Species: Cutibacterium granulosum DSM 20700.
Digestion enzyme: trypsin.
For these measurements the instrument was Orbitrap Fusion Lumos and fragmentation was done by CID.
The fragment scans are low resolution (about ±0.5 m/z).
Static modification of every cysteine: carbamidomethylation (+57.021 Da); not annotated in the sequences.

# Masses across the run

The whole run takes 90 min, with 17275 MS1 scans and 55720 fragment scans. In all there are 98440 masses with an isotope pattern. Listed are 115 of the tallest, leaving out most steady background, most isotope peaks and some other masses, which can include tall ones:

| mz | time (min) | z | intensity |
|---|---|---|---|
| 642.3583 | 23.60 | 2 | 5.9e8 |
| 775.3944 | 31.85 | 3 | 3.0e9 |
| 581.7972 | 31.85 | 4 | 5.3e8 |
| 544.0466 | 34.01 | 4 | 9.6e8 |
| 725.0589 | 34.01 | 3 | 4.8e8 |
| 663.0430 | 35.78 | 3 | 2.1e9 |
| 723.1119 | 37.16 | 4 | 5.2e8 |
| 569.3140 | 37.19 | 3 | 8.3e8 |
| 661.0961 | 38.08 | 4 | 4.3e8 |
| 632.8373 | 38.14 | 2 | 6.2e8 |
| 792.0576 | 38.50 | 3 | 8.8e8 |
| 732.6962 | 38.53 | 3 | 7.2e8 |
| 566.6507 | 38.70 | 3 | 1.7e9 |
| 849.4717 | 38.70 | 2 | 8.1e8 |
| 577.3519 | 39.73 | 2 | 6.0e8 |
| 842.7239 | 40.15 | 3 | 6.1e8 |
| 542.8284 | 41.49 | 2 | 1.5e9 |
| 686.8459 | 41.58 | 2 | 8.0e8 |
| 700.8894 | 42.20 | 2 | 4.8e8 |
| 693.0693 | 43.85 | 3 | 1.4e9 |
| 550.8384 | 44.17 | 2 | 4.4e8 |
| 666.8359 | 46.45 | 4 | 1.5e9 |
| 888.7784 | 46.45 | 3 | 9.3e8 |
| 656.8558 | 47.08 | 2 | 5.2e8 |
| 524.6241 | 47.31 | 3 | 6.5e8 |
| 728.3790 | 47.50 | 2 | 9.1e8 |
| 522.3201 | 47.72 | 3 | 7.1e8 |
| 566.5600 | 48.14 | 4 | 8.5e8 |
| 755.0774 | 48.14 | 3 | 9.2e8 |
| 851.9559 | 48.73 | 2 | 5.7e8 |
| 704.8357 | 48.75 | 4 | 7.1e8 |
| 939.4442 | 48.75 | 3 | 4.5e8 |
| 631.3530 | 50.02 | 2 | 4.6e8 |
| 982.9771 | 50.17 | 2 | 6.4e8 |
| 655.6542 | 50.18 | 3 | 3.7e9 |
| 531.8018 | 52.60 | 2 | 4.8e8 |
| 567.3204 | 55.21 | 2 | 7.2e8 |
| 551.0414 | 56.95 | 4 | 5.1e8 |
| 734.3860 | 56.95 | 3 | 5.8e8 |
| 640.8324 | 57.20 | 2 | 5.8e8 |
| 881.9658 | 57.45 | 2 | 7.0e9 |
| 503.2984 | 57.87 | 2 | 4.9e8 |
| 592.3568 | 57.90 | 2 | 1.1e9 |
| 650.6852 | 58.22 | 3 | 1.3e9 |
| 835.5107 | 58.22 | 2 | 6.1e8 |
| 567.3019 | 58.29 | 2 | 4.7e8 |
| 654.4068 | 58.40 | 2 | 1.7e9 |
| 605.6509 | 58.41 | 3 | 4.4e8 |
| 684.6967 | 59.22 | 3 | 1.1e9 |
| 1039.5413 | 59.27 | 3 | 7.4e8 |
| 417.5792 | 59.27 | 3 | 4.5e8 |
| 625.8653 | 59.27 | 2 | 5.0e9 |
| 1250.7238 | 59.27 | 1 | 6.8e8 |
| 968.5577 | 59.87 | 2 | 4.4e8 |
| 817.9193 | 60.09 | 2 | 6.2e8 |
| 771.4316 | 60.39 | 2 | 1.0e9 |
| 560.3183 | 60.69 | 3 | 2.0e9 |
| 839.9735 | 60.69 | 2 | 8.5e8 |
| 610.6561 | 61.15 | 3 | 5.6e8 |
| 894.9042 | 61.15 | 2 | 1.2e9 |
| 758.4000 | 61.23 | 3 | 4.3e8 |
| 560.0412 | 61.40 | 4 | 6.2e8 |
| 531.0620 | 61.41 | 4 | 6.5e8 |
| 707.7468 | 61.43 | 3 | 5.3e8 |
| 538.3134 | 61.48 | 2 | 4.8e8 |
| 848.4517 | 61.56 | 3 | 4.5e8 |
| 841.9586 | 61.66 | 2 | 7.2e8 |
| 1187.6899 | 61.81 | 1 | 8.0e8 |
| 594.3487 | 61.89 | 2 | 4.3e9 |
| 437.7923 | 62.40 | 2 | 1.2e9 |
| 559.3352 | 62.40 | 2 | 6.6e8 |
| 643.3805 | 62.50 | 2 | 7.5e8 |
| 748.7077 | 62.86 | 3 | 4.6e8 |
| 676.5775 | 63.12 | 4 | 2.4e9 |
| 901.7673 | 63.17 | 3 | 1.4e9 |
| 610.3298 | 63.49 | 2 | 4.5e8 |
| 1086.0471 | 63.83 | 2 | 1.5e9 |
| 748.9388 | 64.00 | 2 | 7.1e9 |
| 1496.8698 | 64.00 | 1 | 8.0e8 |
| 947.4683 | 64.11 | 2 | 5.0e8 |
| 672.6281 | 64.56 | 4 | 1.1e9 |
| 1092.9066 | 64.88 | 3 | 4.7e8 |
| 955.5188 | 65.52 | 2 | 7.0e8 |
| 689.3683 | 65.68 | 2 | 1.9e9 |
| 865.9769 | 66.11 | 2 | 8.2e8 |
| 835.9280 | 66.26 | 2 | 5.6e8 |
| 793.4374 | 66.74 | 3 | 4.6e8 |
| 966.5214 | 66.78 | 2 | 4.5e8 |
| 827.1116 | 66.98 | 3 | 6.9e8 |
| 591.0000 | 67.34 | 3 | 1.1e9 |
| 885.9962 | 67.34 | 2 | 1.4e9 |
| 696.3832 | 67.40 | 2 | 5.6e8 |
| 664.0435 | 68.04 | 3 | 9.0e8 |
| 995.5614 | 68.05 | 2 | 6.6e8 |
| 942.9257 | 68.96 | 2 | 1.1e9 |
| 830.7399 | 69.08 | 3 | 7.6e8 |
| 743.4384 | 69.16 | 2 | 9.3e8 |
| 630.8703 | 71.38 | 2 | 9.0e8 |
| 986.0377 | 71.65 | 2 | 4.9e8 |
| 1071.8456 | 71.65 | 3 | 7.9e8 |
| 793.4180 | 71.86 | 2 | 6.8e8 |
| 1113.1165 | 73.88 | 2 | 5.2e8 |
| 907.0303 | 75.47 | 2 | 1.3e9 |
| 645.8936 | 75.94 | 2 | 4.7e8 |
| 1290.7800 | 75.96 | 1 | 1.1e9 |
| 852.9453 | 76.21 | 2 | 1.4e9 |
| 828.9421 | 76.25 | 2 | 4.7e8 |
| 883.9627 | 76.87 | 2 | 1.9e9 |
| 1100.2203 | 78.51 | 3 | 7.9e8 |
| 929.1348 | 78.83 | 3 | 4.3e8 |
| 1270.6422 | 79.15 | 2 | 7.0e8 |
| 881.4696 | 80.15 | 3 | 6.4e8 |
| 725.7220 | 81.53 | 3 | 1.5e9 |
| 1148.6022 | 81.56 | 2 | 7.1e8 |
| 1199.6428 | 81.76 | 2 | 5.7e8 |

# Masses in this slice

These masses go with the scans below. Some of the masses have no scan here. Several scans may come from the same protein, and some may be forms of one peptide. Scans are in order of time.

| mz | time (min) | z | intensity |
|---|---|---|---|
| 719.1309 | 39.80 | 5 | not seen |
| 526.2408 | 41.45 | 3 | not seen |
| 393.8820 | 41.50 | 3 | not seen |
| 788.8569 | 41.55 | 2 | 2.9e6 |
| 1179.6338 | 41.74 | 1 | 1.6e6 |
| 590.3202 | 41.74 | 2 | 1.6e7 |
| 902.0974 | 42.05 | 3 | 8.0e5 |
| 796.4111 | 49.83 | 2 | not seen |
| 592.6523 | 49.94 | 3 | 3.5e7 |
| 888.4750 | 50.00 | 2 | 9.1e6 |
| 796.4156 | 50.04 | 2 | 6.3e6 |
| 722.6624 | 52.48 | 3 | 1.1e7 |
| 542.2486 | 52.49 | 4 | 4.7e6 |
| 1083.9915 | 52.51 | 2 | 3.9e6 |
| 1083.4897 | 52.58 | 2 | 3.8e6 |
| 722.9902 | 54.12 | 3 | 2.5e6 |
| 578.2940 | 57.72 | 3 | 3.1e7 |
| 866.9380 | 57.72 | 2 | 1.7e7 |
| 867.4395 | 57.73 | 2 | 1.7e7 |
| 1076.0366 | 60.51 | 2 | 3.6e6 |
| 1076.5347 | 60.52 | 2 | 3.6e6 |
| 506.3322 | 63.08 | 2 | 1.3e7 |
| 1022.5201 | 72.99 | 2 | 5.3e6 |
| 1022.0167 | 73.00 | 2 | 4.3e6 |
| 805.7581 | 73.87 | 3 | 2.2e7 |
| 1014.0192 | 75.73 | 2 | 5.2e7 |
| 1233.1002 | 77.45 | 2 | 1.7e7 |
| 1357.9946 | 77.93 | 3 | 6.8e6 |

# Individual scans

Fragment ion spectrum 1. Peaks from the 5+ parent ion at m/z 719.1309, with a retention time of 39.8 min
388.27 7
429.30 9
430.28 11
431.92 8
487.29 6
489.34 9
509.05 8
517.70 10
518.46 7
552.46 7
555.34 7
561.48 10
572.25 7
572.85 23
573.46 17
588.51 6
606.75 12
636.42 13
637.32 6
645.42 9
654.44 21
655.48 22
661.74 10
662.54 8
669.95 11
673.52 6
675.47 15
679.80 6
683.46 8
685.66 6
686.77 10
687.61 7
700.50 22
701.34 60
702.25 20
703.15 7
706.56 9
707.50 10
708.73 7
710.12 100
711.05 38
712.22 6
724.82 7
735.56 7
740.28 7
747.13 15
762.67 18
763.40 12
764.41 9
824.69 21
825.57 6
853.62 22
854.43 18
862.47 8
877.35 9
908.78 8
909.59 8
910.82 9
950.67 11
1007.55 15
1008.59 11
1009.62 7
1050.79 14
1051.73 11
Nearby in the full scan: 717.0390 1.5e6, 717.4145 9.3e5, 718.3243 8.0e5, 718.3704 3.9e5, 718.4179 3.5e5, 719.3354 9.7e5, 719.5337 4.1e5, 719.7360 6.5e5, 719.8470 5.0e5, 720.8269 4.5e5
Putative peptide: GHKPSEPETASWNAPWGAGRPGWHLECSAM(ox)SGK
Conf.: 85%
Could also be: none
Protein: Cysteine--tRNA ligase (cysS, U1GFK1)
Peak identities:
* 853.62 = y23+++
* 824.69 = y22+++
* 654.44 = b12++ or b19+++
* 762.67 = y21+++
* 747.13 = b14++
* 636.42 = b6
* 561.48 = b11++
* 517.70 = b10++
* 877.35 = y24+++
* 489.34 = b5-H2O
* 706.56 = b20+++
* 862.47 = b8
* 431.92 = b8++
* 637.32 = b6 13C

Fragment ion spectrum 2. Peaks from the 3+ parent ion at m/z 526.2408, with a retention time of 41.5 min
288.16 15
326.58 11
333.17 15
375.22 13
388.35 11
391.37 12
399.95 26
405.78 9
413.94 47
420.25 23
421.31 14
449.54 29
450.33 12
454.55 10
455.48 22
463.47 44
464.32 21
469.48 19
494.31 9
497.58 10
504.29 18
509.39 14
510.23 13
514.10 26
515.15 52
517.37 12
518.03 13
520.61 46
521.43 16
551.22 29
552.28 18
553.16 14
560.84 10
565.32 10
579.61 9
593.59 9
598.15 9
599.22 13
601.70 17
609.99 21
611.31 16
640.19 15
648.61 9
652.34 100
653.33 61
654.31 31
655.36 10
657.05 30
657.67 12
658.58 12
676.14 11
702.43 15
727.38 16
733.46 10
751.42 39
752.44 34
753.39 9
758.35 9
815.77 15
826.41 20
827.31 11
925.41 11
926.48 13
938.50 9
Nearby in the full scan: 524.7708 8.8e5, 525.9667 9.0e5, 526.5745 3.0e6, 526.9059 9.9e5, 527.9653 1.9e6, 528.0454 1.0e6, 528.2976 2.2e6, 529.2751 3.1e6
Putative peptide: WMHNAWVTMSGEK
Conf.: 99%
Could also be: none
Protein: Cysteine--tRNA ligase (cysS, U1GFK1)
Peak identities:
* 652.34 = y6
* 413.94 = b6++
* 520.61 = precursor-H2O+++
* 463.47 = b7++
* 751.42 = y7
* 551.22 = y5 or b4-H2O
* 420.25 = y4
* 826.41 = b6
* 469.48 = y8++
* 333.17 = y3
* 827.31 = b6 13C
* 925.41 = b7

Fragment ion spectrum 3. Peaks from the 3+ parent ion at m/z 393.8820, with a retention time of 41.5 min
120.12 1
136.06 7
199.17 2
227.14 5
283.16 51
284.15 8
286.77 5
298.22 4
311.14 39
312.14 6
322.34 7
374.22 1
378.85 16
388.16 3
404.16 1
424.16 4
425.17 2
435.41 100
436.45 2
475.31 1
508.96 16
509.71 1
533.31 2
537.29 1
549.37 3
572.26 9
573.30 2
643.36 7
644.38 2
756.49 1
Putative peptide: YFLLAPHYR
Conf.: 99%
Could also be: none
Protein: Cysteine--tRNA ligase (cysS, U1GFK1)
Peak identities:
* 435.41 = y7++
* 283.16 = a2
* 311.14 = b2
* 508.96 = y8++
* 378.85 = y6++
* 572.26 = y4
* 643.36 = y5
* 322.34 = y5++
* 286.77 = y4++
* 424.16 = b3
* 573.30 = y4 13C
* 644.38 = y5 13C
* 425.17 = b3 13C
* 537.29 = b4
* 120.12 = immonium F
* 756.49 = y6

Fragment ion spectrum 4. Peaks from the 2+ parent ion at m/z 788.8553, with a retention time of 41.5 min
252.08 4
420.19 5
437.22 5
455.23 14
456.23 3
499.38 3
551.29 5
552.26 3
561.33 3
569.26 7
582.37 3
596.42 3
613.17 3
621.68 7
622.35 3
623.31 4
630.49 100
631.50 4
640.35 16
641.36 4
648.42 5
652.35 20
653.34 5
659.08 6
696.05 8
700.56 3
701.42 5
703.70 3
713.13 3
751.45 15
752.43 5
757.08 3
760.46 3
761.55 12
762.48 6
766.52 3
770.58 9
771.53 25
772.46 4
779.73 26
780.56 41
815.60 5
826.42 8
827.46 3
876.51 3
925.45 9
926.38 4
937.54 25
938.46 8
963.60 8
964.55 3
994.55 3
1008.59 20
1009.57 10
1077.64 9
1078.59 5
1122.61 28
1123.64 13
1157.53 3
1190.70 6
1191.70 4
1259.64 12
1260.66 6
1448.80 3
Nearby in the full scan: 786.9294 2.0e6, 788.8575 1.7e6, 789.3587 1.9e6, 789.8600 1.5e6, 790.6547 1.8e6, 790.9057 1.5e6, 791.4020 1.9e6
Same neutral mass as scan 2, at another charge and at about the same time. Shared peaks include that scan's b6, b7, y4, y6 and y7.
Putative peptide: WMHNAWVTMSGEK
Conf.: 99%
Could also be: none
Protein: Cysteine--tRNA ligase (cysS, U1GFK1)
Peak identities:
* 630.49 = y11++
* 1122.61 = y10
* 779.73 = precursor-H2O++
* 937.54 = y8
* 1008.59 = y9
* 652.35 = y6
* 640.35 = b5
* 751.45 = y7
* 455.23 = b3
* 1123.64 = y10 13C
* 1259.64 = y11
* 1009.57 = y9 13C
* 925.45 = b7
* 938.46 = y8 13C
* 696.05 = y12++
* 826.42 = b6
* 569.26 = b4
* 1260.66 = y11 13C
* 420.19 = y4
* 437.22 = b3-H2O
* 752.43 = y7 13C
* 653.34 = y6 13C
* 641.36 = b5 13C
* 926.38 = b7 13C
* 623.31 = b5-NH3
* 622.35 = b5-H2O
* 1157.53 = b9
* 456.23 = b3 13C
* 827.46 = b6 13C

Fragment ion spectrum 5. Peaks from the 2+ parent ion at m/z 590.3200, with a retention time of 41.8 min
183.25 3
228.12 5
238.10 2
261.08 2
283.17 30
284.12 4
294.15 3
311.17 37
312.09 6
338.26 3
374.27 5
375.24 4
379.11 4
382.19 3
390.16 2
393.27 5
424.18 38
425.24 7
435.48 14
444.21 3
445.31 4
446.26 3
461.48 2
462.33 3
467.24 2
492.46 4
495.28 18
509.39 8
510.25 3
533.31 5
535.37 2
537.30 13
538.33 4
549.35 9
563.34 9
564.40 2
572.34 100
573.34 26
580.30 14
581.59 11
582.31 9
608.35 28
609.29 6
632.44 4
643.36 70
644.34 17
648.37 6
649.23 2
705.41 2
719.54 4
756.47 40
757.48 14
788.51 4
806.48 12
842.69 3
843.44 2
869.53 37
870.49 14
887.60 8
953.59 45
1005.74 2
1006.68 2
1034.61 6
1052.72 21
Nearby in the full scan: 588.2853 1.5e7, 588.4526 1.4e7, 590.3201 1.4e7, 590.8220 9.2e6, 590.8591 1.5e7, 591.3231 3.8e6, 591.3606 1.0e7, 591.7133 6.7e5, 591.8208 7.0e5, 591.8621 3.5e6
Same neutral mass as scan 3, at another charge and at about the same time. Recurring here: that scan's b2, b3, b4, y4, y5, y6 and y7++.
Putative peptide: YFLLAPHYR
Conf.: 99%
Could also be: none
Protein: Cysteine--tRNA ligase (cysS, U1GFK1)
Peak identities:
* 572.34 = y4
* 643.36 = y5
* 756.47 = y6
* 424.18 = b3
* 311.17 = b2
* 869.53 = y7
* 283.17 = a2
* 608.35 = b5
* 573.34 = y4 13C
* 644.34 = y5 13C
* 435.48 = y7++
* 757.48 = y6 13C
* 870.49 = y7 13C
* 537.30 = b4
* 581.59 = precursor-H2O++
* 425.24 = b3 13C
* 609.29 = b5 13C
* 538.33 = b4 13C
* 294.15 = b2-NH3
* 338.26 = y2
* 705.41 = b6

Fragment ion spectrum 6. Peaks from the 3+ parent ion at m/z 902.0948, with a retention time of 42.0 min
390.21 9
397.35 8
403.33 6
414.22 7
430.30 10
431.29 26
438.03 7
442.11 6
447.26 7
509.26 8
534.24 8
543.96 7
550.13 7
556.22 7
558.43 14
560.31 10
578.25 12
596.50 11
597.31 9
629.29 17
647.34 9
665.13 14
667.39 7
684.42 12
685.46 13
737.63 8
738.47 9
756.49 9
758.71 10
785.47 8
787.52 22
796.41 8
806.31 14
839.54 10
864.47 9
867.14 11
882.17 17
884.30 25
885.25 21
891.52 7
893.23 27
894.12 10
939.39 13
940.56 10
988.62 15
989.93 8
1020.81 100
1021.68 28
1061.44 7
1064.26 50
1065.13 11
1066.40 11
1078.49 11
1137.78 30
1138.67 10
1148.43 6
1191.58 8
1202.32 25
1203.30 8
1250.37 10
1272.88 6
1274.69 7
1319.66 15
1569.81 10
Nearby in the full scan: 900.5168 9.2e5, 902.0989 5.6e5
Putative peptide: STIEFSPSDEHTQGSLDEADKAIAR
Conf.: 90%
Could also be: none
Protein: Cysteine--tRNA ligase (cysS, U1GFK1)
Peak identities:
* 1020.81 = y19++
* 1064.26 = y20++
* 1137.78 = y21++
* 431.29 = b4
* 1202.32 = y22++
* 988.62 = y9
* 558.43 = y5
* 806.31 = y15++
* 578.25 = b5
* 758.71 = b14++ or y21+++
* 430.30 = y4
* 839.54 = y23+++
* 560.31 = b5-H2O
* 647.34 = b6-H2O
* 403.33 = a4

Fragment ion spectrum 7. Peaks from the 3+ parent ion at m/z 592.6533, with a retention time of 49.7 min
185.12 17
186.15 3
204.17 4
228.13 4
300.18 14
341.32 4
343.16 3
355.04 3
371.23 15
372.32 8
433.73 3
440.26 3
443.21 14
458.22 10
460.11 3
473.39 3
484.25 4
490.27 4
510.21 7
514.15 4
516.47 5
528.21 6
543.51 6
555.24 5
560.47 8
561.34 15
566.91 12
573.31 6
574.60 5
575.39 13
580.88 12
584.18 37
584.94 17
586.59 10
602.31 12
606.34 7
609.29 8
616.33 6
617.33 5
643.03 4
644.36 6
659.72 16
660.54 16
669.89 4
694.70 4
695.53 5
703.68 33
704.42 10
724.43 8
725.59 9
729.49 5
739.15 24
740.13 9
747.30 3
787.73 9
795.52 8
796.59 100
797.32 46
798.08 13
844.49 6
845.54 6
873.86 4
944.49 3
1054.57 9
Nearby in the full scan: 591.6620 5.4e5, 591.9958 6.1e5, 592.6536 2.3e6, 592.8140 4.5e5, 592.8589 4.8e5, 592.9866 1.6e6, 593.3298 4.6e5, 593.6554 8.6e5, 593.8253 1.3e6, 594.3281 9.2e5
Putative peptide: AIDASDAPAVAAHLGQLR
Conf.: 99%
Could also be: none
Protein: Cysteine--tRNA ligase (cysS, U1GFK1)
Peak identities:
* 796.59 = y16++
* 703.68 = y14++
* 739.15 = y15++
* 185.12 = b2
* 659.72 = y13++
* 371.23 = b4
* 300.18 = b3
* 566.91 = y11++
* 602.31 = y12++
* 458.22 = b5
* 616.33 = a7
* 573.31 = b6
* 644.36 = b7
* 555.24 = b6-H2O
* 473.39 = y4

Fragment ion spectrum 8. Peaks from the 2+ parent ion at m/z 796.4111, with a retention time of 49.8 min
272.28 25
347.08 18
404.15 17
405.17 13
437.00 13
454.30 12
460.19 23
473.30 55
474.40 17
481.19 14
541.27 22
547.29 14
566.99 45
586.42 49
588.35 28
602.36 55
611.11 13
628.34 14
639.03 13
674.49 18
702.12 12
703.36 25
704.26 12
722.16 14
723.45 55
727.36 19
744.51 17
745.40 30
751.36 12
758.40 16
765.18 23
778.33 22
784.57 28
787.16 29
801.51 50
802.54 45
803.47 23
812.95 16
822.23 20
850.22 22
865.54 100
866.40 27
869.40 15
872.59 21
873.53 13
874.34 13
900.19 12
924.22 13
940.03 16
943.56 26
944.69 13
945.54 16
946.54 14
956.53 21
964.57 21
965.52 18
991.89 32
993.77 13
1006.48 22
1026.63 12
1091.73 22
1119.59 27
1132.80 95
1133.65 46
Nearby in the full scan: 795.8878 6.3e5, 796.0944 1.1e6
Against scan 7, this peptide measures about 184.13 Da lighter. The peaks in common include scan 7's y4, y11++ and y12++. Moved by the same mass: that scan's b7 to 460.19 (b5 here).
Putative peptide: DASDAPAVAAHLGQLR
Conf.: 99%
Could also be: none
Protein: Cysteine--tRNA ligase (cysS, U1GFK1)
Peak identities:
* 865.54 = y8
* 1132.80 = y11
* 473.30 = y4
* 602.36 = y12++
* 723.45 = y6
* 586.42 = y5
* 1133.65 = y11 13C
* 566.99 = y11++
* 1119.59 = b12
* 866.40 = y8 13C
* 460.19 = b5
* 1006.48 = b11
* 964.57 = y9
* 727.36 = b8
* 474.40 = y4 13C
* 869.40 = b10
* 628.34 = b7

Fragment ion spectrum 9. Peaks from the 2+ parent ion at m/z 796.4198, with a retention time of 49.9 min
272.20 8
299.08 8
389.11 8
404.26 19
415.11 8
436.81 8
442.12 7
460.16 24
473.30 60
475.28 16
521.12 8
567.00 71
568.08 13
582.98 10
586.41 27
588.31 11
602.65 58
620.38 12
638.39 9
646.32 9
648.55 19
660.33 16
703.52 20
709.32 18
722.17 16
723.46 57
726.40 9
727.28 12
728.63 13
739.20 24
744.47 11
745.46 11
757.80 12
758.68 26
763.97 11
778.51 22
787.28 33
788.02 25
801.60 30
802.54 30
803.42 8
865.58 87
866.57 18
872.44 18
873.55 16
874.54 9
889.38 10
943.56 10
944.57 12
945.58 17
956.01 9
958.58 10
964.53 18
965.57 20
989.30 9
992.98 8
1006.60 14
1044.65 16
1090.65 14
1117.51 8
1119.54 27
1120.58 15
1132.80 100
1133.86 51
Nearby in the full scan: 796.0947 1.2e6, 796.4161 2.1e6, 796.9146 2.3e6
The same precursor as scan 8 and at about the same time. The peaks in common include scan 8's y4, y5, y6, y8, y9, y11, y11++ and y12++.
Putative peptide: DASDAPAVAAHLGQLR
Conf.: 90%
Could also be: none
Protein: Cysteine--tRNA ligase (cysS, U1GFK1)
Peak identities:
* 1132.80 = y11
* 865.58 = y8
* 567.00 = y11++
* 473.30 = y4
* 602.65 = y12++
* 723.46 = y6
* 1133.86 = y11 13C
* 787.28 = precursor-H2O++
* 586.41 = y5
* 1119.54 = b12
* 460.16 = b5
* 703.52 = y14++
* 964.53 = y9
* 866.57 = y8 13C
* 709.32 = b8-H2O
* 1120.58 = b12 13C
* 1006.60 = b11
* 727.28 = b8
* 389.11 = b4
* 442.12 = b5-H2O

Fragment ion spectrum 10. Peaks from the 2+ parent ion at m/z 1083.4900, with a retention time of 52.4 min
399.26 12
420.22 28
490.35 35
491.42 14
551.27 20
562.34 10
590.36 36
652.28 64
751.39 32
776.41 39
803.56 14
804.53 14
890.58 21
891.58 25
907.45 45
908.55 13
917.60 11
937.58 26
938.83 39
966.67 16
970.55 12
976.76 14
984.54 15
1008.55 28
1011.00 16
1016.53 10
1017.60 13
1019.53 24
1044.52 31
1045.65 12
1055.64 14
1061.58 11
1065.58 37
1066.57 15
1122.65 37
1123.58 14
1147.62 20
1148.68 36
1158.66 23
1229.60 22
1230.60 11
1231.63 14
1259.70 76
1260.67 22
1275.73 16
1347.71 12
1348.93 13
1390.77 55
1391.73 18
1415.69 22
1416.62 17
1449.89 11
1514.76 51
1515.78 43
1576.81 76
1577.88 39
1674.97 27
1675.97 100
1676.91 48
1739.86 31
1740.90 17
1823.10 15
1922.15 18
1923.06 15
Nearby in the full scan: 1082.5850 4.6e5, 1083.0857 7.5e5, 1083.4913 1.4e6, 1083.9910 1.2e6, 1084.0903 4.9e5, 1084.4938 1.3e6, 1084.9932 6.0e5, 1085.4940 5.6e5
Against scan 2, the neutral mass is about 589.26 Da heavier. Recurring here: that scan's y4, y6 and y7. Shifted by that mass: that scan's b6 to 1415.69 (b11 here), b7 to 1514.76 (b12 here).
Putative peptide: AFAHYWMHNAWVTMSGEK
Conf.: 99%
Could also be: none
Protein: Cysteine--tRNA ligase (cysS, U1GFK1)
Peak identities:
* 1259.70 = y11
* 1576.81 = y13
* 652.28 = y6
* 1390.77 = y12
* 1514.76 = b12
* 907.45 = b7
* 1515.78 = b12 13C
* 938.83 = y15++
* 776.41 = b6
* 1577.88 = y13 13C
* 1122.65 = y10
* 590.36 = b5
* 751.39 = y7
* 1739.86 = y14
* 1044.52 = b8
* 420.22 = y4
* 1008.55 = y9
* 937.58 = y8
* 1158.66 = b9
* 1415.69 = b11
* 1260.67 = y11 13C
* 1229.60 = b10
* 551.27 = y5
* 1391.73 = y12 13C
* 1416.62 = b11 13C
* 1740.90 = y14 13C
* 1123.58 = y10 13C
* 908.55 = b7 13C
* 399.26 = a4
* 1045.65 = b8 13C
* 917.60 = b15++
* 1230.60 = b10 13C
* 562.34 = a5
* 1016.53 = a8

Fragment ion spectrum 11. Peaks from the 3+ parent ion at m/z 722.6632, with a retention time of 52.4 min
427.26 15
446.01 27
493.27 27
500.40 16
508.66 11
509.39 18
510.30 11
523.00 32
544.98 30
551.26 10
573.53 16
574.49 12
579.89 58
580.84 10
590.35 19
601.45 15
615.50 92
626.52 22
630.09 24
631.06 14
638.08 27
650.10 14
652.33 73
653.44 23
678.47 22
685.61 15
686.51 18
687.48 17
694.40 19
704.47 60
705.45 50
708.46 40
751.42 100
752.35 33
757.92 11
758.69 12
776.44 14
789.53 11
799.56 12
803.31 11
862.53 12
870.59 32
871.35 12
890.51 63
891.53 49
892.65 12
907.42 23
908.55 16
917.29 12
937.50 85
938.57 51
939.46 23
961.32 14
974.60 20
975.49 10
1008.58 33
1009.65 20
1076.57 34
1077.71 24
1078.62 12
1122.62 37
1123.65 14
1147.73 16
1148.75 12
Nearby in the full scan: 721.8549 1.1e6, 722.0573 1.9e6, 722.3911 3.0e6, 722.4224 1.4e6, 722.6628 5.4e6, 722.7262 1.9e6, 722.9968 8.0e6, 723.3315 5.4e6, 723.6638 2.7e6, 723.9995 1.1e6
The same neutral mass as scan 10, at another charge and at about the same time. Recurring here: that scan's b6, b7, y5, y6, y7, y8, y9 and y10.
Putative peptide: AFAHYWMHNAWVTMSGEK
Conf.: 99%
Could also be: none
Protein: Cysteine--tRNA ligase (cysS, U1GFK1)
Peak identities:
* 751.42 = y7
* 615.50 = b10++
* 937.50 = y8
* 652.33 = y6
* 579.89 = b9++
* 938.57 = y8 13C
* 708.46 = b11++
* 1122.62 = y10
* 752.35 = y7 13C
* 1008.58 = y9
* 523.00 = b8++
* 870.59 = y14++
* 907.42 = b7
* 653.44 = y6 13C
* 1009.65 = y9 13C
* 974.60 = y16++
* 590.35 = b5
* 908.55 = b7 13C
* 427.26 = b4
* 776.44 = b6
* 1123.65 = y10 13C
* 799.56 = b13-H2O++
* 757.92 = b12++
* 551.26 = y5

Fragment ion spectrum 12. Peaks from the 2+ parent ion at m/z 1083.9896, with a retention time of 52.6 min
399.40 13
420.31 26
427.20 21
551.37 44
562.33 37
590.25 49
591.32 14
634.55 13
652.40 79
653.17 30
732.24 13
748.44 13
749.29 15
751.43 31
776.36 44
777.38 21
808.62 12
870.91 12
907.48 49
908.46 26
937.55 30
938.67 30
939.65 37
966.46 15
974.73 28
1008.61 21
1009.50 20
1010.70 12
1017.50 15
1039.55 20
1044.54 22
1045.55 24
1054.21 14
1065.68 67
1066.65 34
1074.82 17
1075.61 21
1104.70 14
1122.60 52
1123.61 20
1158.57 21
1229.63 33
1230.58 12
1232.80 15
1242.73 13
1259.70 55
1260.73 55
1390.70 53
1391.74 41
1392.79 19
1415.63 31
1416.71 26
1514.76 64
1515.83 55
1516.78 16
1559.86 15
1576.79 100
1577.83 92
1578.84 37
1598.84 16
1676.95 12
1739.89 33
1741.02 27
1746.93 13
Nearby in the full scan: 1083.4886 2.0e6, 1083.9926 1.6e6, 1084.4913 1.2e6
Putative peptide: AFAHYWMHNAWVTMSGEK isolated at M+1
Conf.: 99%
Could also be: none
Protein: Cysteine--tRNA ligase (cysS, U1GFK1)
Peak identities:
* 1576.79 = y13
* 1577.83 = y13 13C
* 652.40 = y6
* 1514.76 = b12
* 1259.70 = y11
* 1515.83 = b12 13C
* 1390.70 = y12
* 1122.60 = y10
* 907.48 = b7
* 590.25 = b5
* 776.36 = b6
* 551.37 = y5
* 1391.74 = y12 13C
* 1739.89 = y14
* 1229.63 = b10
* 751.43 = y7
* 1415.63 = b11
* 937.55 = y8
* 974.73 = y16++
* 1741.02 = y14 13C
* 1416.71 = b11 13C
* 420.31 = y4
* 908.46 = b7 13C
* 1044.54 = b8
* 1008.61 = y9
* 777.38 = b6 13C
* 1158.57 = b9
* 427.20 = b4
* 1123.61 = y10 13C
* 1074.82 = precursor-H2O++
* 1598.84 = b13-NH3
* 1559.86 = y13-NH3
* 1104.70 = y10-H2O
* 591.32 = b5 13C
* 1746.93 = b14
* 748.44 = a6
* 1242.73 = y11-NH3
* 1230.58 = b10 13C
* 808.62 = b13++

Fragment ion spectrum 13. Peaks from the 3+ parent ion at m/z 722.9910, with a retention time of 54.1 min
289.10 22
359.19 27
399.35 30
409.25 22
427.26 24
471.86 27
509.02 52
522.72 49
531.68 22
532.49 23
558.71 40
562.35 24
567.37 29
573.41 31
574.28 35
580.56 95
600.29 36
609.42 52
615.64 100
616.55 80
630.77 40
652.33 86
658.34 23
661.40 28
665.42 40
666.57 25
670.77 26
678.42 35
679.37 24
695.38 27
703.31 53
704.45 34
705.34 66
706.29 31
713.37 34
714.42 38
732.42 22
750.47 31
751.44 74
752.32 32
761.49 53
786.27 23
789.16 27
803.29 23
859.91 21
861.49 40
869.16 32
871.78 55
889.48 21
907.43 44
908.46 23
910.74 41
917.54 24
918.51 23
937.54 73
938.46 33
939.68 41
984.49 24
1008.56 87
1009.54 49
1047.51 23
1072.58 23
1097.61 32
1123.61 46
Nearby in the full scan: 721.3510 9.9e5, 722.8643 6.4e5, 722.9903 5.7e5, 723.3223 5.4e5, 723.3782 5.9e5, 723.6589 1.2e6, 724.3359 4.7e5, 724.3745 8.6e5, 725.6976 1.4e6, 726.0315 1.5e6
Relative to scan 11, this peptide measures about 0.98 Da heavier. Shared peaks include that scan's b4, b7, y6, y7, y8 and y9.
Putative peptide: AFAHYWMHN(deam)AWVTMSGEK
Conf.: 98%
Could also be: none
Protein: Cysteine--tRNA ligase (cysS, U1GFK1)
Peak identities:
* 580.56 = b9++
* 1008.56 = y9
* 652.33 = y6
* 751.44 = y7
* 937.54 = y8
* 1009.54 = y9 13C
* 1123.61 = y10
* 907.43 = b7
* 939.68 = y15++
* 630.77 = y11++
* 938.46 = y8 13C
* 752.32 = y7 13C
* 562.35 = y10++ or a5
* 427.26 = b4
* 908.46 = b7 13C
* 409.25 = b4-H2O
* 889.48 = b7-H2O

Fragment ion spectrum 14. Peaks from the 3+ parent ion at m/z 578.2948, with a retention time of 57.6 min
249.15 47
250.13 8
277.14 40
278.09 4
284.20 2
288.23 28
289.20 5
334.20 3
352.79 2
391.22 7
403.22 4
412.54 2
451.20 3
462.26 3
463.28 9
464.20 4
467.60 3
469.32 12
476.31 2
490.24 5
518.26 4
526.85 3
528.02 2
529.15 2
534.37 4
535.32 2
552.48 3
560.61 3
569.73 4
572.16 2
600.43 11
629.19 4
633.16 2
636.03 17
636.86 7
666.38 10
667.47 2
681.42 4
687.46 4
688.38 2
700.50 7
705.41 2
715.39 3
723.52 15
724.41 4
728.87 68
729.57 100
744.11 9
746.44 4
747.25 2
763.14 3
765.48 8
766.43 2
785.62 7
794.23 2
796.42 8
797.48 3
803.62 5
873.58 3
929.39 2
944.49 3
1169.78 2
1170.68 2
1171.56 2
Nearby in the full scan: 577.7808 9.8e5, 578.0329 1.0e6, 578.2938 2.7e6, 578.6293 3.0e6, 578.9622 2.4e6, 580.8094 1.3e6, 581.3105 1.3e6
Putative peptide: YLGEAFDIHGGGIDLR
Conf.: 99%
Could also be: none
Protein: Cysteine--tRNA ligase (cysS, U1GFK1)
Peak identities:
* 728.87 = y14++
* 249.15 = a2
* 277.14 = b2
* 288.23 = y2
* 636.03 = y12++
* 723.52 = b14++
* 469.32 = y9++
* 600.43 = y11++ or b12-H2O++
* 463.28 = b4
* 796.42 = b7
* 700.50 = y13++
* 785.62 = y15++
* 681.42 = b6
* 687.46 = y7
* 534.37 = b5
* 403.22 = y3
* 464.20 = b4 13C
* 526.85 = y10++
* 797.48 = b7 13C
* 552.48 = b10++
* 334.20 = b3
* 688.38 = y7 13C

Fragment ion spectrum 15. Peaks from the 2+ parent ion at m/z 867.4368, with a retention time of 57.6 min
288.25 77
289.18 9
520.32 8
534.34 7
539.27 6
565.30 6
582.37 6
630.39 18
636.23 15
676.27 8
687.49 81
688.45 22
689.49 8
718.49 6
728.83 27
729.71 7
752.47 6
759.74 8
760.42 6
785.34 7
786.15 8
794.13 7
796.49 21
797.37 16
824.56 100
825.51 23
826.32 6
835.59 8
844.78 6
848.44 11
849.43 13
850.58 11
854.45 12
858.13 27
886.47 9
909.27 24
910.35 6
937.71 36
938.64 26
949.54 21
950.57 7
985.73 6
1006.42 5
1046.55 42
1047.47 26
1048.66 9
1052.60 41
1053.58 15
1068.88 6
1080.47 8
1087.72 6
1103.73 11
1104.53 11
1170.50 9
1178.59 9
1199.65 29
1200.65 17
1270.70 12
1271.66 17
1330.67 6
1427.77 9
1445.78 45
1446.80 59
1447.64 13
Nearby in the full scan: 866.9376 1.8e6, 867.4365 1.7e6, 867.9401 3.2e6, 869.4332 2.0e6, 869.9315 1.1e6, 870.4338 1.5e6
Putative peptide: YLGEAFDIHGGGIDLR isolated at M+1
Conf.: 99%
Could also be: none
Protein: Cysteine--tRNA ligase (cysS, U1GFK1)
Peak identities:
* 824.56 = y8
* 687.49 = y7
* 288.25 = y2
* 1445.78 = b14
* 1046.55 = b9
* 1052.60 = y10
* 937.71 = y9
* 1199.65 = y11
* 858.13 = precursor-H2O++
* 728.83 = y14++
* 1047.47 = b9 13C
* 938.64 = y9 13C
* 909.27 = b8
* 825.51 = y8 13C
* 688.45 = y7 13C
* 796.49 = b7
* 630.39 = y6
* 1200.65 = y11 13C
* 1053.58 = y10 13C
* 636.23 = y12++
* 1270.70 = y12
* 1103.73 = b10
* 1427.77 = b14-H2O
* 785.34 = y15++
* 534.34 = b5
* 1330.67 = b13
* 910.35 = b8 13C

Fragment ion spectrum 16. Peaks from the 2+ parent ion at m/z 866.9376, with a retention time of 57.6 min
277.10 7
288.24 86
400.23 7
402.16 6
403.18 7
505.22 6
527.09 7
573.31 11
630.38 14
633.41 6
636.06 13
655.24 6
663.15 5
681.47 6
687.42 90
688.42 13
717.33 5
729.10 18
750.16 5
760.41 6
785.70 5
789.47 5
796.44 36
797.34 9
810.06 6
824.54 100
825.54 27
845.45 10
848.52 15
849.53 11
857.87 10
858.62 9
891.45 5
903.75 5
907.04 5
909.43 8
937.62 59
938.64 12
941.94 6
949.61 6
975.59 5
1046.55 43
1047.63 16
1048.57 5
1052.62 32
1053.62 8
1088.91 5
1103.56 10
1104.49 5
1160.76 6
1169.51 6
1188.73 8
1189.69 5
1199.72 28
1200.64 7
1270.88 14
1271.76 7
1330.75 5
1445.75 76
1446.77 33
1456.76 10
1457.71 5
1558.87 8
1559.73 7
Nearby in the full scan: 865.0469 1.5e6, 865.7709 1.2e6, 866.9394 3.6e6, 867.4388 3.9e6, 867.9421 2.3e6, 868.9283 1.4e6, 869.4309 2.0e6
The same neutral mass as scan 14, at another charge and at about the same time. Shared peaks include scan 14's b6, b7, y2, y3, y7, y12++, y14++ and y15++.
Putative peptide: YLGEAFDIHGGGIDLR
Conf.: 99%
Could also be: none
Protein: Cysteine--tRNA ligase (cysS, U1GFK1)
Peak identities:
* 824.54 = y8
* 687.42 = y7
* 288.24 = y2
* 1445.75 = b14
* 937.62 = y9
* 1046.55 = b9
* 796.44 = b7
* 1446.77 = b14 13C
* 1052.62 = y10
* 1199.72 = y11
* 825.54 = y8 13C
* 729.10 = y14++
* 1047.63 = b9 13C
* 1270.88 = y12
* 630.38 = y6
* 688.42 = y7 13C
* 636.06 = y12++
* 938.64 = y9 13C
* 573.31 = y5
* 857.87 = precursor-H2O++
* 1456.76 = y14
* 1103.56 = b10
* 797.34 = b7 13C
* 909.43 = b8
* 1053.62 = y10 13C
* 1558.87 = b15
* 1271.76 = y12 13C
* 277.10 = b2
* 403.18 = y3
* 1559.73 = b15 13C
* 681.47 = b6
* 1104.49 = b10 13C
* 1457.71 = y14 13C
* 891.45 = b8-H2O
* 1330.75 = b13
* 785.70 = y15++

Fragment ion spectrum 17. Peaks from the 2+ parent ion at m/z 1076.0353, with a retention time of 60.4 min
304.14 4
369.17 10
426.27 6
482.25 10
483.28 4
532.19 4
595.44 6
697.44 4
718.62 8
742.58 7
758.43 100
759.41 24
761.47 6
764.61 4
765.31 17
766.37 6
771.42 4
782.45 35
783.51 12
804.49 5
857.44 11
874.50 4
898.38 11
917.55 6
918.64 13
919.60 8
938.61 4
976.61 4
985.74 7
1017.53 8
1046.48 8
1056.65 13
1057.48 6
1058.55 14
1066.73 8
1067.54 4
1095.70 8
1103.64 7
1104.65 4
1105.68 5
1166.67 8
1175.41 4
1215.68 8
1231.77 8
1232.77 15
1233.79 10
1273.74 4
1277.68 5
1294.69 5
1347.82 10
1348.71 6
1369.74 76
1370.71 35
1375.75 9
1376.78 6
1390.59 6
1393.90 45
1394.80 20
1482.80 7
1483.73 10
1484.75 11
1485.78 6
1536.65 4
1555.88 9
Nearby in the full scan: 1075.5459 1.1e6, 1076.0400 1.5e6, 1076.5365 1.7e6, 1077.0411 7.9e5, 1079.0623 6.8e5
Putative peptide: AGIDPTNLPTDAQVPELDER
Conf.: 90%
Could also be: none
Protein: Cysteine--tRNA ligase (cysS, U1GFK1)
Peak identities:
* 758.43 = y6
* 1369.74 = y12
* 1393.90 = b14
* 782.45 = b8
* 1370.71 = y12 13C
* 759.41 = y6 13C
* 1394.80 = b14 13C
* 765.31 = b8-NH3
* 1056.65 = y9
* 783.51 = b8 13C
* 898.38 = y16++
* 857.44 = y7
* 1375.75 = b14-H2O
* 1166.67 = b12
* 1095.70 = b11
* 1482.80 = y13
* 985.74 = y8
* 1057.48 = y9 13C
* 426.27 = a5
* 766.37 = b8-NH3 13C
* 1294.69 = b13
* 1277.68 = b13-NH3
* 764.61 = b8-H2O
* 304.14 = y2

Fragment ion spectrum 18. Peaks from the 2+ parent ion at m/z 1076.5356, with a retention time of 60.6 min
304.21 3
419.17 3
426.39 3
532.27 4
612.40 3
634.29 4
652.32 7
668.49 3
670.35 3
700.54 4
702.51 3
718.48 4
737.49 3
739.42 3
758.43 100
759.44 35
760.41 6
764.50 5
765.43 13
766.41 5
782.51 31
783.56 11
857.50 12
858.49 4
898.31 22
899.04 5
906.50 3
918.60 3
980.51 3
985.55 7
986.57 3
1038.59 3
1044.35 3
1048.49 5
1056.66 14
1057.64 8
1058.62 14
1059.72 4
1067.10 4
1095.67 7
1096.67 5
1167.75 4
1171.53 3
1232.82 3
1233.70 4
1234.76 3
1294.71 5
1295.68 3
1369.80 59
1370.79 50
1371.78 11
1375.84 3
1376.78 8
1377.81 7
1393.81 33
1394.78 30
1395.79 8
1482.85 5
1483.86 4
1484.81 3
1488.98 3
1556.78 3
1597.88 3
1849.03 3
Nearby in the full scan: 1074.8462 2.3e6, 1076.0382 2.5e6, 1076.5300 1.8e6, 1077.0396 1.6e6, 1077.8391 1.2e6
Putative peptide: AGIDPTNLPTDAQVPELDER isolated at M+1
Conf.: 55%
Could also be: AGIDPTN(deam)LPTDAQVPELDER, 40%
Protein: Cysteine--tRNA ligase (cysS, U1GFK1)
Peak identities under the best match:
* 758.43 = y6
* 1369.80 = y12
* 1370.79 = y12 13C
* 759.44 = y6 13C
* 1393.81 = b14
* 782.51 = b8
* 1394.78 = b14 13C
* 898.31 = y16++
* 1056.66 = y9
* 765.43 = b8-NH3
* 857.50 = y7
* 783.56 = b8 13C
* 1057.64 = y9 13C
* 1376.78 = b14-NH3
* 1095.67 = b11
* 652.32 = b7-NH3
* 985.55 = y8
* 1377.81 = b14-NH3 13C
* 766.41 = b8-NH3 13C
* 1294.71 = b13
* 1482.85 = y13
* 1096.67 = b11 13C
* 764.50 = b8-H2O
* 1483.86 = y13 13C
* 532.27 = y4
* 858.49 = y7 13C
* 1067.10 = precursor-H2O++
* 426.39 = a5
* 1171.53 = y10
* 1375.84 = b14-H2O
* 304.21 = y2
* 419.17 = y3
* 986.57 = y8 13C
* 1295.68 = b13 13C
* 980.51 = b10
* 1038.59 = y9-H2O

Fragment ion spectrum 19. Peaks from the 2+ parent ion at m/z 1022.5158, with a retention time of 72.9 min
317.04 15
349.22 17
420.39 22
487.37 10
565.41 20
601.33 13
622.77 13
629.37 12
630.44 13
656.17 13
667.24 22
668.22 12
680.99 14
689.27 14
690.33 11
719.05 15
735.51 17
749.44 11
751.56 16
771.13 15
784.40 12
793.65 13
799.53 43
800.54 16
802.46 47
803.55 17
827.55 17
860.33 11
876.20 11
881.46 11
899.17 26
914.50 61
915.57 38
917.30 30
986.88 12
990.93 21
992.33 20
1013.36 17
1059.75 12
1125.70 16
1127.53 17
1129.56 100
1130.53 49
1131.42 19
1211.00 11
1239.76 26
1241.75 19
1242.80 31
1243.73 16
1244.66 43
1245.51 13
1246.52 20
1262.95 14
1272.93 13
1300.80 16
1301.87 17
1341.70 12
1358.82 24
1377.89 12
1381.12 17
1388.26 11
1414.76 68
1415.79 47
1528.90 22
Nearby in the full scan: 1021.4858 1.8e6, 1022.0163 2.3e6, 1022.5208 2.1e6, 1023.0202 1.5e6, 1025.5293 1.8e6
Putative peptide: VM(ox)LGVLGLDPDDPVWASSR isolated at M+1
Conf.: 90%
Could also be: none
Protein: Cysteine--tRNA ligase (cysS, U1GFK1)
Peak identities:
* 1129.56 = y10
* 1414.76 = y13
* 914.50 = b9
* 1130.53 = y10 13C
* 802.46 = y7
* 1415.79 = y13 13C
* 799.53 = b8
* 1244.66 = y11
* 915.57 = b9 13C
* 917.30 = y8
* 899.17 = y17++
* 420.39 = y4
* 565.41 = y10++
* 1241.75 = b12
* 1013.36 = precursor-H2O++
* 349.22 = y3
* 803.55 = y7 13C
* 800.54 = b8 13C
* 1245.51 = y11 13C
* 622.77 = y11++
* 601.33 = a6
* 784.40 = y7-H2O
* 629.37 = b6

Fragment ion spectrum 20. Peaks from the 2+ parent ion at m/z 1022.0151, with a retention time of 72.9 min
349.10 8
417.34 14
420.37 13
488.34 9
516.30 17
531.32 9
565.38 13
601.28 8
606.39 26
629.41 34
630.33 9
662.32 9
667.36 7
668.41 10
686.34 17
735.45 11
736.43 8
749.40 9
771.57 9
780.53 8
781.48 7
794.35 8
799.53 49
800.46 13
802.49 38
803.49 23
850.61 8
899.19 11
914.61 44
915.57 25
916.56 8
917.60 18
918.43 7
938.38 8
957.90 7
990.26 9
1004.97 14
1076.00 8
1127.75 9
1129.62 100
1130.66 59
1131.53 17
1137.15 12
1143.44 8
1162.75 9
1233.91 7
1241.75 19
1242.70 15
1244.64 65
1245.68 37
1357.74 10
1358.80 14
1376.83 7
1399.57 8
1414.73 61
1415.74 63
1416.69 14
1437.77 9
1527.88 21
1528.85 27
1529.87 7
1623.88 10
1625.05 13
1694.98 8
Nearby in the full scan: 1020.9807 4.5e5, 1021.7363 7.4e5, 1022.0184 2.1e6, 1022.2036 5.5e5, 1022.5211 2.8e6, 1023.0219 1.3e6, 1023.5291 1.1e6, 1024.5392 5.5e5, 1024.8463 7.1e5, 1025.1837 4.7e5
Putative peptide: VM(ox)LGVLGLDPDDPVWASSR
Conf.: 99%
Could also be: none
Protein: Cysteine--tRNA ligase (cysS, U1GFK1)
Peak identities:
* 1129.62 = y10
* 1244.64 = y11
* 1415.74 = y13 13C
* 1414.73 = y13
* 1130.66 = y10 13C
* 799.53 = b8
* 914.61 = b9
* 802.49 = y7
* 1245.68 = y11 13C
* 629.41 = b6
* 606.39 = y5
* 915.57 = b9 13C
* 803.49 = y7 13C
* 1527.88 = y14
* 1241.75 = b12
* 917.60 = y8
* 686.34 = b7
* 516.30 = b5
* 1242.70 = b12 13C
* 417.34 = b4
* 565.38 = y10++
* 800.46 = b8 13C
* 420.37 = y4
* 899.19 = y17++
* 668.41 = b7-H2O
* 1623.88 = b15
* 1357.74 = y12
* 1437.77 = b14
* 771.57 = a8
* 488.34 = a5
* 630.33 = b6 13C
* 1694.98 = b16
* 918.43 = y8 13C

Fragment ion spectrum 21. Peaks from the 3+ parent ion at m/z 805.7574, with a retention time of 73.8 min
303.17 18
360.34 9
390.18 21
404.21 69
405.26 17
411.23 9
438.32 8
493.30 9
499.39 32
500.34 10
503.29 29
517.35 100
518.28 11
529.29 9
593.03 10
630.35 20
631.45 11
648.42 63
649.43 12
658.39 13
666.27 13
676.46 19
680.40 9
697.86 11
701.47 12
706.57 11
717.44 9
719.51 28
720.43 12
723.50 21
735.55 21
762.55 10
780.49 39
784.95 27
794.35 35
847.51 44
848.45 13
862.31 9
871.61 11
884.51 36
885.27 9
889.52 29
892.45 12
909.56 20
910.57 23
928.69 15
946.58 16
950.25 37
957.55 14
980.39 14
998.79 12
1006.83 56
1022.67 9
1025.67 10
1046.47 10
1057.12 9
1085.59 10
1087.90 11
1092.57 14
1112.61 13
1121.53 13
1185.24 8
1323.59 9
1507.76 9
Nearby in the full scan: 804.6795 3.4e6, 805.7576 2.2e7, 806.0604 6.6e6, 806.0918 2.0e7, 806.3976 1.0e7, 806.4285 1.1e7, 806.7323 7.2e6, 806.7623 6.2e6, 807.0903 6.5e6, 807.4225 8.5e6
Putative peptide: STQSDKLEPVVDGLVQAMLTQR
Conf.: 99%
Could also be: none
Protein: Cysteine--tRNA ligase (cysS, U1GFK1)
Peak identities:
* 517.35 = y4
* 404.21 = b4 or y3
* 648.42 = y5
* 1006.83 = y18++ or b19++
* 847.51 = y7
* 950.25 = b18++
* 884.51 = b17++
* 499.39 = y4-H2O
* 889.52 = b8
* 719.51 = y6
* 784.95 = b15++
* 735.55 = b14++
* 630.35 = b6-NH3 or y5-H2O
* 303.17 = y2
* 946.58 = y8
* 848.45 = y7 13C
* 649.43 = y5 13C
* 720.43 = y6 13C
* 701.47 = y6-H2O
* 706.57 = y13-H2O++
* 518.28 = y4 13C
* 1085.59 = b10
* 593.03 = b11++
* 1057.12 = b20++
* 360.34 = y6++

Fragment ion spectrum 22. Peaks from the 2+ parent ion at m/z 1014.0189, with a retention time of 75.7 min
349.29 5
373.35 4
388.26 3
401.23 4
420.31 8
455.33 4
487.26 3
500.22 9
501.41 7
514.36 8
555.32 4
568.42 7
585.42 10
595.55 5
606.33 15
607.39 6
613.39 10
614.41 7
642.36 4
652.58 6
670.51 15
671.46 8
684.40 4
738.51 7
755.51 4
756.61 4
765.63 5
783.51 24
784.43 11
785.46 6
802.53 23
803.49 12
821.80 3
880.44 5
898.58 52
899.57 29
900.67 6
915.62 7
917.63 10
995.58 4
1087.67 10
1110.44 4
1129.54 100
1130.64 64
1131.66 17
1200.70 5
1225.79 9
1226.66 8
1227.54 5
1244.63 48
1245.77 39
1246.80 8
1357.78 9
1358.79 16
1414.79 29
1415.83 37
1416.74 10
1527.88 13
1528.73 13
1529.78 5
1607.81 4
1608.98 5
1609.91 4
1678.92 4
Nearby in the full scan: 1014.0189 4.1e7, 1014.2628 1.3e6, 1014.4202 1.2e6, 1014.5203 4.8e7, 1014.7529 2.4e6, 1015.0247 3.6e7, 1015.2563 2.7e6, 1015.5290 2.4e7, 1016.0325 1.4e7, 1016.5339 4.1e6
Relative to scan 20, this peptide measures about 15.99 Da lighter. Recurring here: that scan's y5, y7, y8, y10, y11, y12, y13 and y14. Shifted by that mass: that scan's b4 to 401.23, b5 to 500.22, b6 to 613.39, b7 to 670.51, b8 to 783.51.
Putative peptide: VMLGVLGLDPDDPVWASSR
Conf.: 99%
Could also be: none
Protein: Cysteine--tRNA ligase (cysS, U1GFK1)
Peak identities:
* 1129.54 = y10
* 1130.64 = y10 13C
* 898.58 = b9
* 1244.63 = y11
* 1245.77 = y11 13C
* 1414.79 = y13
* 783.51 = b8
* 802.53 = y7
* 606.33 = y5
* 670.51 = b7
* 1528.73 = y14 13C
* 1527.88 = y14
* 803.49 = y7 13C
* 784.43 = b8 13C
* 917.63 = y8
* 613.39 = b6
* 585.42 = a6
* 1225.79 = b12
* 1357.78 = y12
* 500.22 = b5
* 420.31 = y4
* 671.46 = b7 13C
* 607.39 = y5 13C
* 652.58 = b7-H2O
* 595.55 = b6-H2O
* 765.63 = b8-H2O
* 349.29 = y3
* 1608.98 = y15-H2O
* 1678.92 = b16
* 401.23 = b4
* 373.35 = a4
* 1607.81 = b15
* 995.58 = b10

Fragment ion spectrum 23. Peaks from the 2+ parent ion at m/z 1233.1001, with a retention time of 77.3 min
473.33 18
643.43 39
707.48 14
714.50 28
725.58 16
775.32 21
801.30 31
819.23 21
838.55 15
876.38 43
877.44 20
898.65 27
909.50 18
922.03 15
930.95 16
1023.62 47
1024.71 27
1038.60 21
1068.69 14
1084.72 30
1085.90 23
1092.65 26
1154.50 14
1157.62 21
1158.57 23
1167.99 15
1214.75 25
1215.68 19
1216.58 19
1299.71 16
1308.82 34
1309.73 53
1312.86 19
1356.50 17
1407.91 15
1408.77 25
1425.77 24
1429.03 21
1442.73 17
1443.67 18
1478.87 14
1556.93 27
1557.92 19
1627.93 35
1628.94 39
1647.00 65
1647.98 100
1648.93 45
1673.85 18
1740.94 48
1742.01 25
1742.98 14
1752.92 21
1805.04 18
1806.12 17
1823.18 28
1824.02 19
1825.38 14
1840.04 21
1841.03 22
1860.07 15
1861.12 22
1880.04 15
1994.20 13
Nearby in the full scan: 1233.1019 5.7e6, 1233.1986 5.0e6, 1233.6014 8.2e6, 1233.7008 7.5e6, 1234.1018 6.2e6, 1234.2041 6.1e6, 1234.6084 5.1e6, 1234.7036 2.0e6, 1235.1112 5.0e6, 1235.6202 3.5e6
Putative peptide: AMDDDLGTPAAVATLFTTINEGNK
Conf.: 90%
Could also be: none
Protein: Cysteine--tRNA ligase (cysS, U1GFK1)
Peak identities:
* 1647.00 = y16
* 1023.62 = y9
* 876.38 = y8
* 643.43 = b6-H2O
* 1308.82 = y12
* 801.30 = b8-H2O
* 898.65 = b9-H2O
* 1024.71 = y9 13C
* 775.32 = y7
* 1157.62 = b12
* 819.23 = b8
* 877.44 = y8 13C
* 1805.04 = y18
* 1443.67 = b15 13C
* 1806.12 = y18 13C
* 1442.73 = b15
* 1407.91 = y13
* 1478.87 = y14

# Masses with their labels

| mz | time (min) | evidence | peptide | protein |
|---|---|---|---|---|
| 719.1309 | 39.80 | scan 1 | GHKPSEPETASWNAPWGAGRPGWHLECSAM(ox)SGK | cysS |
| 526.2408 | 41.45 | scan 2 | WMHNAWVTMSGEK | cysS |
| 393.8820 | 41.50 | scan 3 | YFLLAPHYR | cysS |
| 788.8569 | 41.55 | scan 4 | WMHNAWVTMSGEK | cysS |
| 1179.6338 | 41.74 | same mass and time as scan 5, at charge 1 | YFLLAPHYR | cysS |
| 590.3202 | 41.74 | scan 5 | YFLLAPHYR | cysS |
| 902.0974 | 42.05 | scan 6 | STIEFSPSDEHTQGSLDEADKAIAR | cysS |
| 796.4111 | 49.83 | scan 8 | DASDAPAVAAHLGQLR | cysS |
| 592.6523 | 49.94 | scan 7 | AIDASDAPAVAAHLGQLR | cysS |
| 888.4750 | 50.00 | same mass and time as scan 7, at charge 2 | AIDASDAPAVAAHLGQLR | cysS |
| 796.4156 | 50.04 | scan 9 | DASDAPAVAAHLGQLR | cysS |
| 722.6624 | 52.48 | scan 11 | AFAHYWMHNAWVTMSGEK | cysS |
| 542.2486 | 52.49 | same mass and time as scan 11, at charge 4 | AFAHYWMHNAWVTMSGEK | cysS |
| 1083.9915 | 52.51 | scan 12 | AFAHYWMHNAWVTMSGEK isolated at M+1 | cysS |
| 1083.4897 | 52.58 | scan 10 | AFAHYWMHNAWVTMSGEK | cysS |
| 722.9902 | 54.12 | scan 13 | AFAHYWMHN(deam)AWVTMSGEK | cysS |
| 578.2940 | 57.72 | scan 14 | YLGEAFDIHGGGIDLR | cysS |
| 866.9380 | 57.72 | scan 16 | YLGEAFDIHGGGIDLR | cysS |
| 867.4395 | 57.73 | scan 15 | YLGEAFDIHGGGIDLR isolated at M+1 | cysS |
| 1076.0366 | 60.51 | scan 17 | AGIDPTNLPTDAQVPELDER | cysS |
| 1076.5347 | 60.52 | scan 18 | AGIDPTNLPTDAQVPELDER isolated at M+1 (uncertain) | cysS |
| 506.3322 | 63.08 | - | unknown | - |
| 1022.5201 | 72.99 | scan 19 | VM(ox)LGVLGLDPDDPVWASSR isolated at M+1 | cysS |
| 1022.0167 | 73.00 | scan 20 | VM(ox)LGVLGLDPDDPVWASSR | cysS |
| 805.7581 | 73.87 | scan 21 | STQSDKLEPVVDGLVQAMLTQR | cysS |
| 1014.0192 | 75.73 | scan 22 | VMLGVLGLDPDDPVWASSR | cysS |
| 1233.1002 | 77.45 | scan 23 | AMDDDLGTPAAVATLFTTINEGNK | cysS |
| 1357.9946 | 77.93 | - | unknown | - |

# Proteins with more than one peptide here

- Scans 1, 2, 3, 4, 5, 6, 7, 8, 9, 10, 11, 12, 13, 14, 15, 16, 17, 18, 19, 20, 21, 22 and 23: 12 peptides of Cysteine--tRNA ligase (cysS, U1GFK1). These scans cover residues 188-236, 253-270, 295-328, 343-362 and 366-448 of its 486 residues.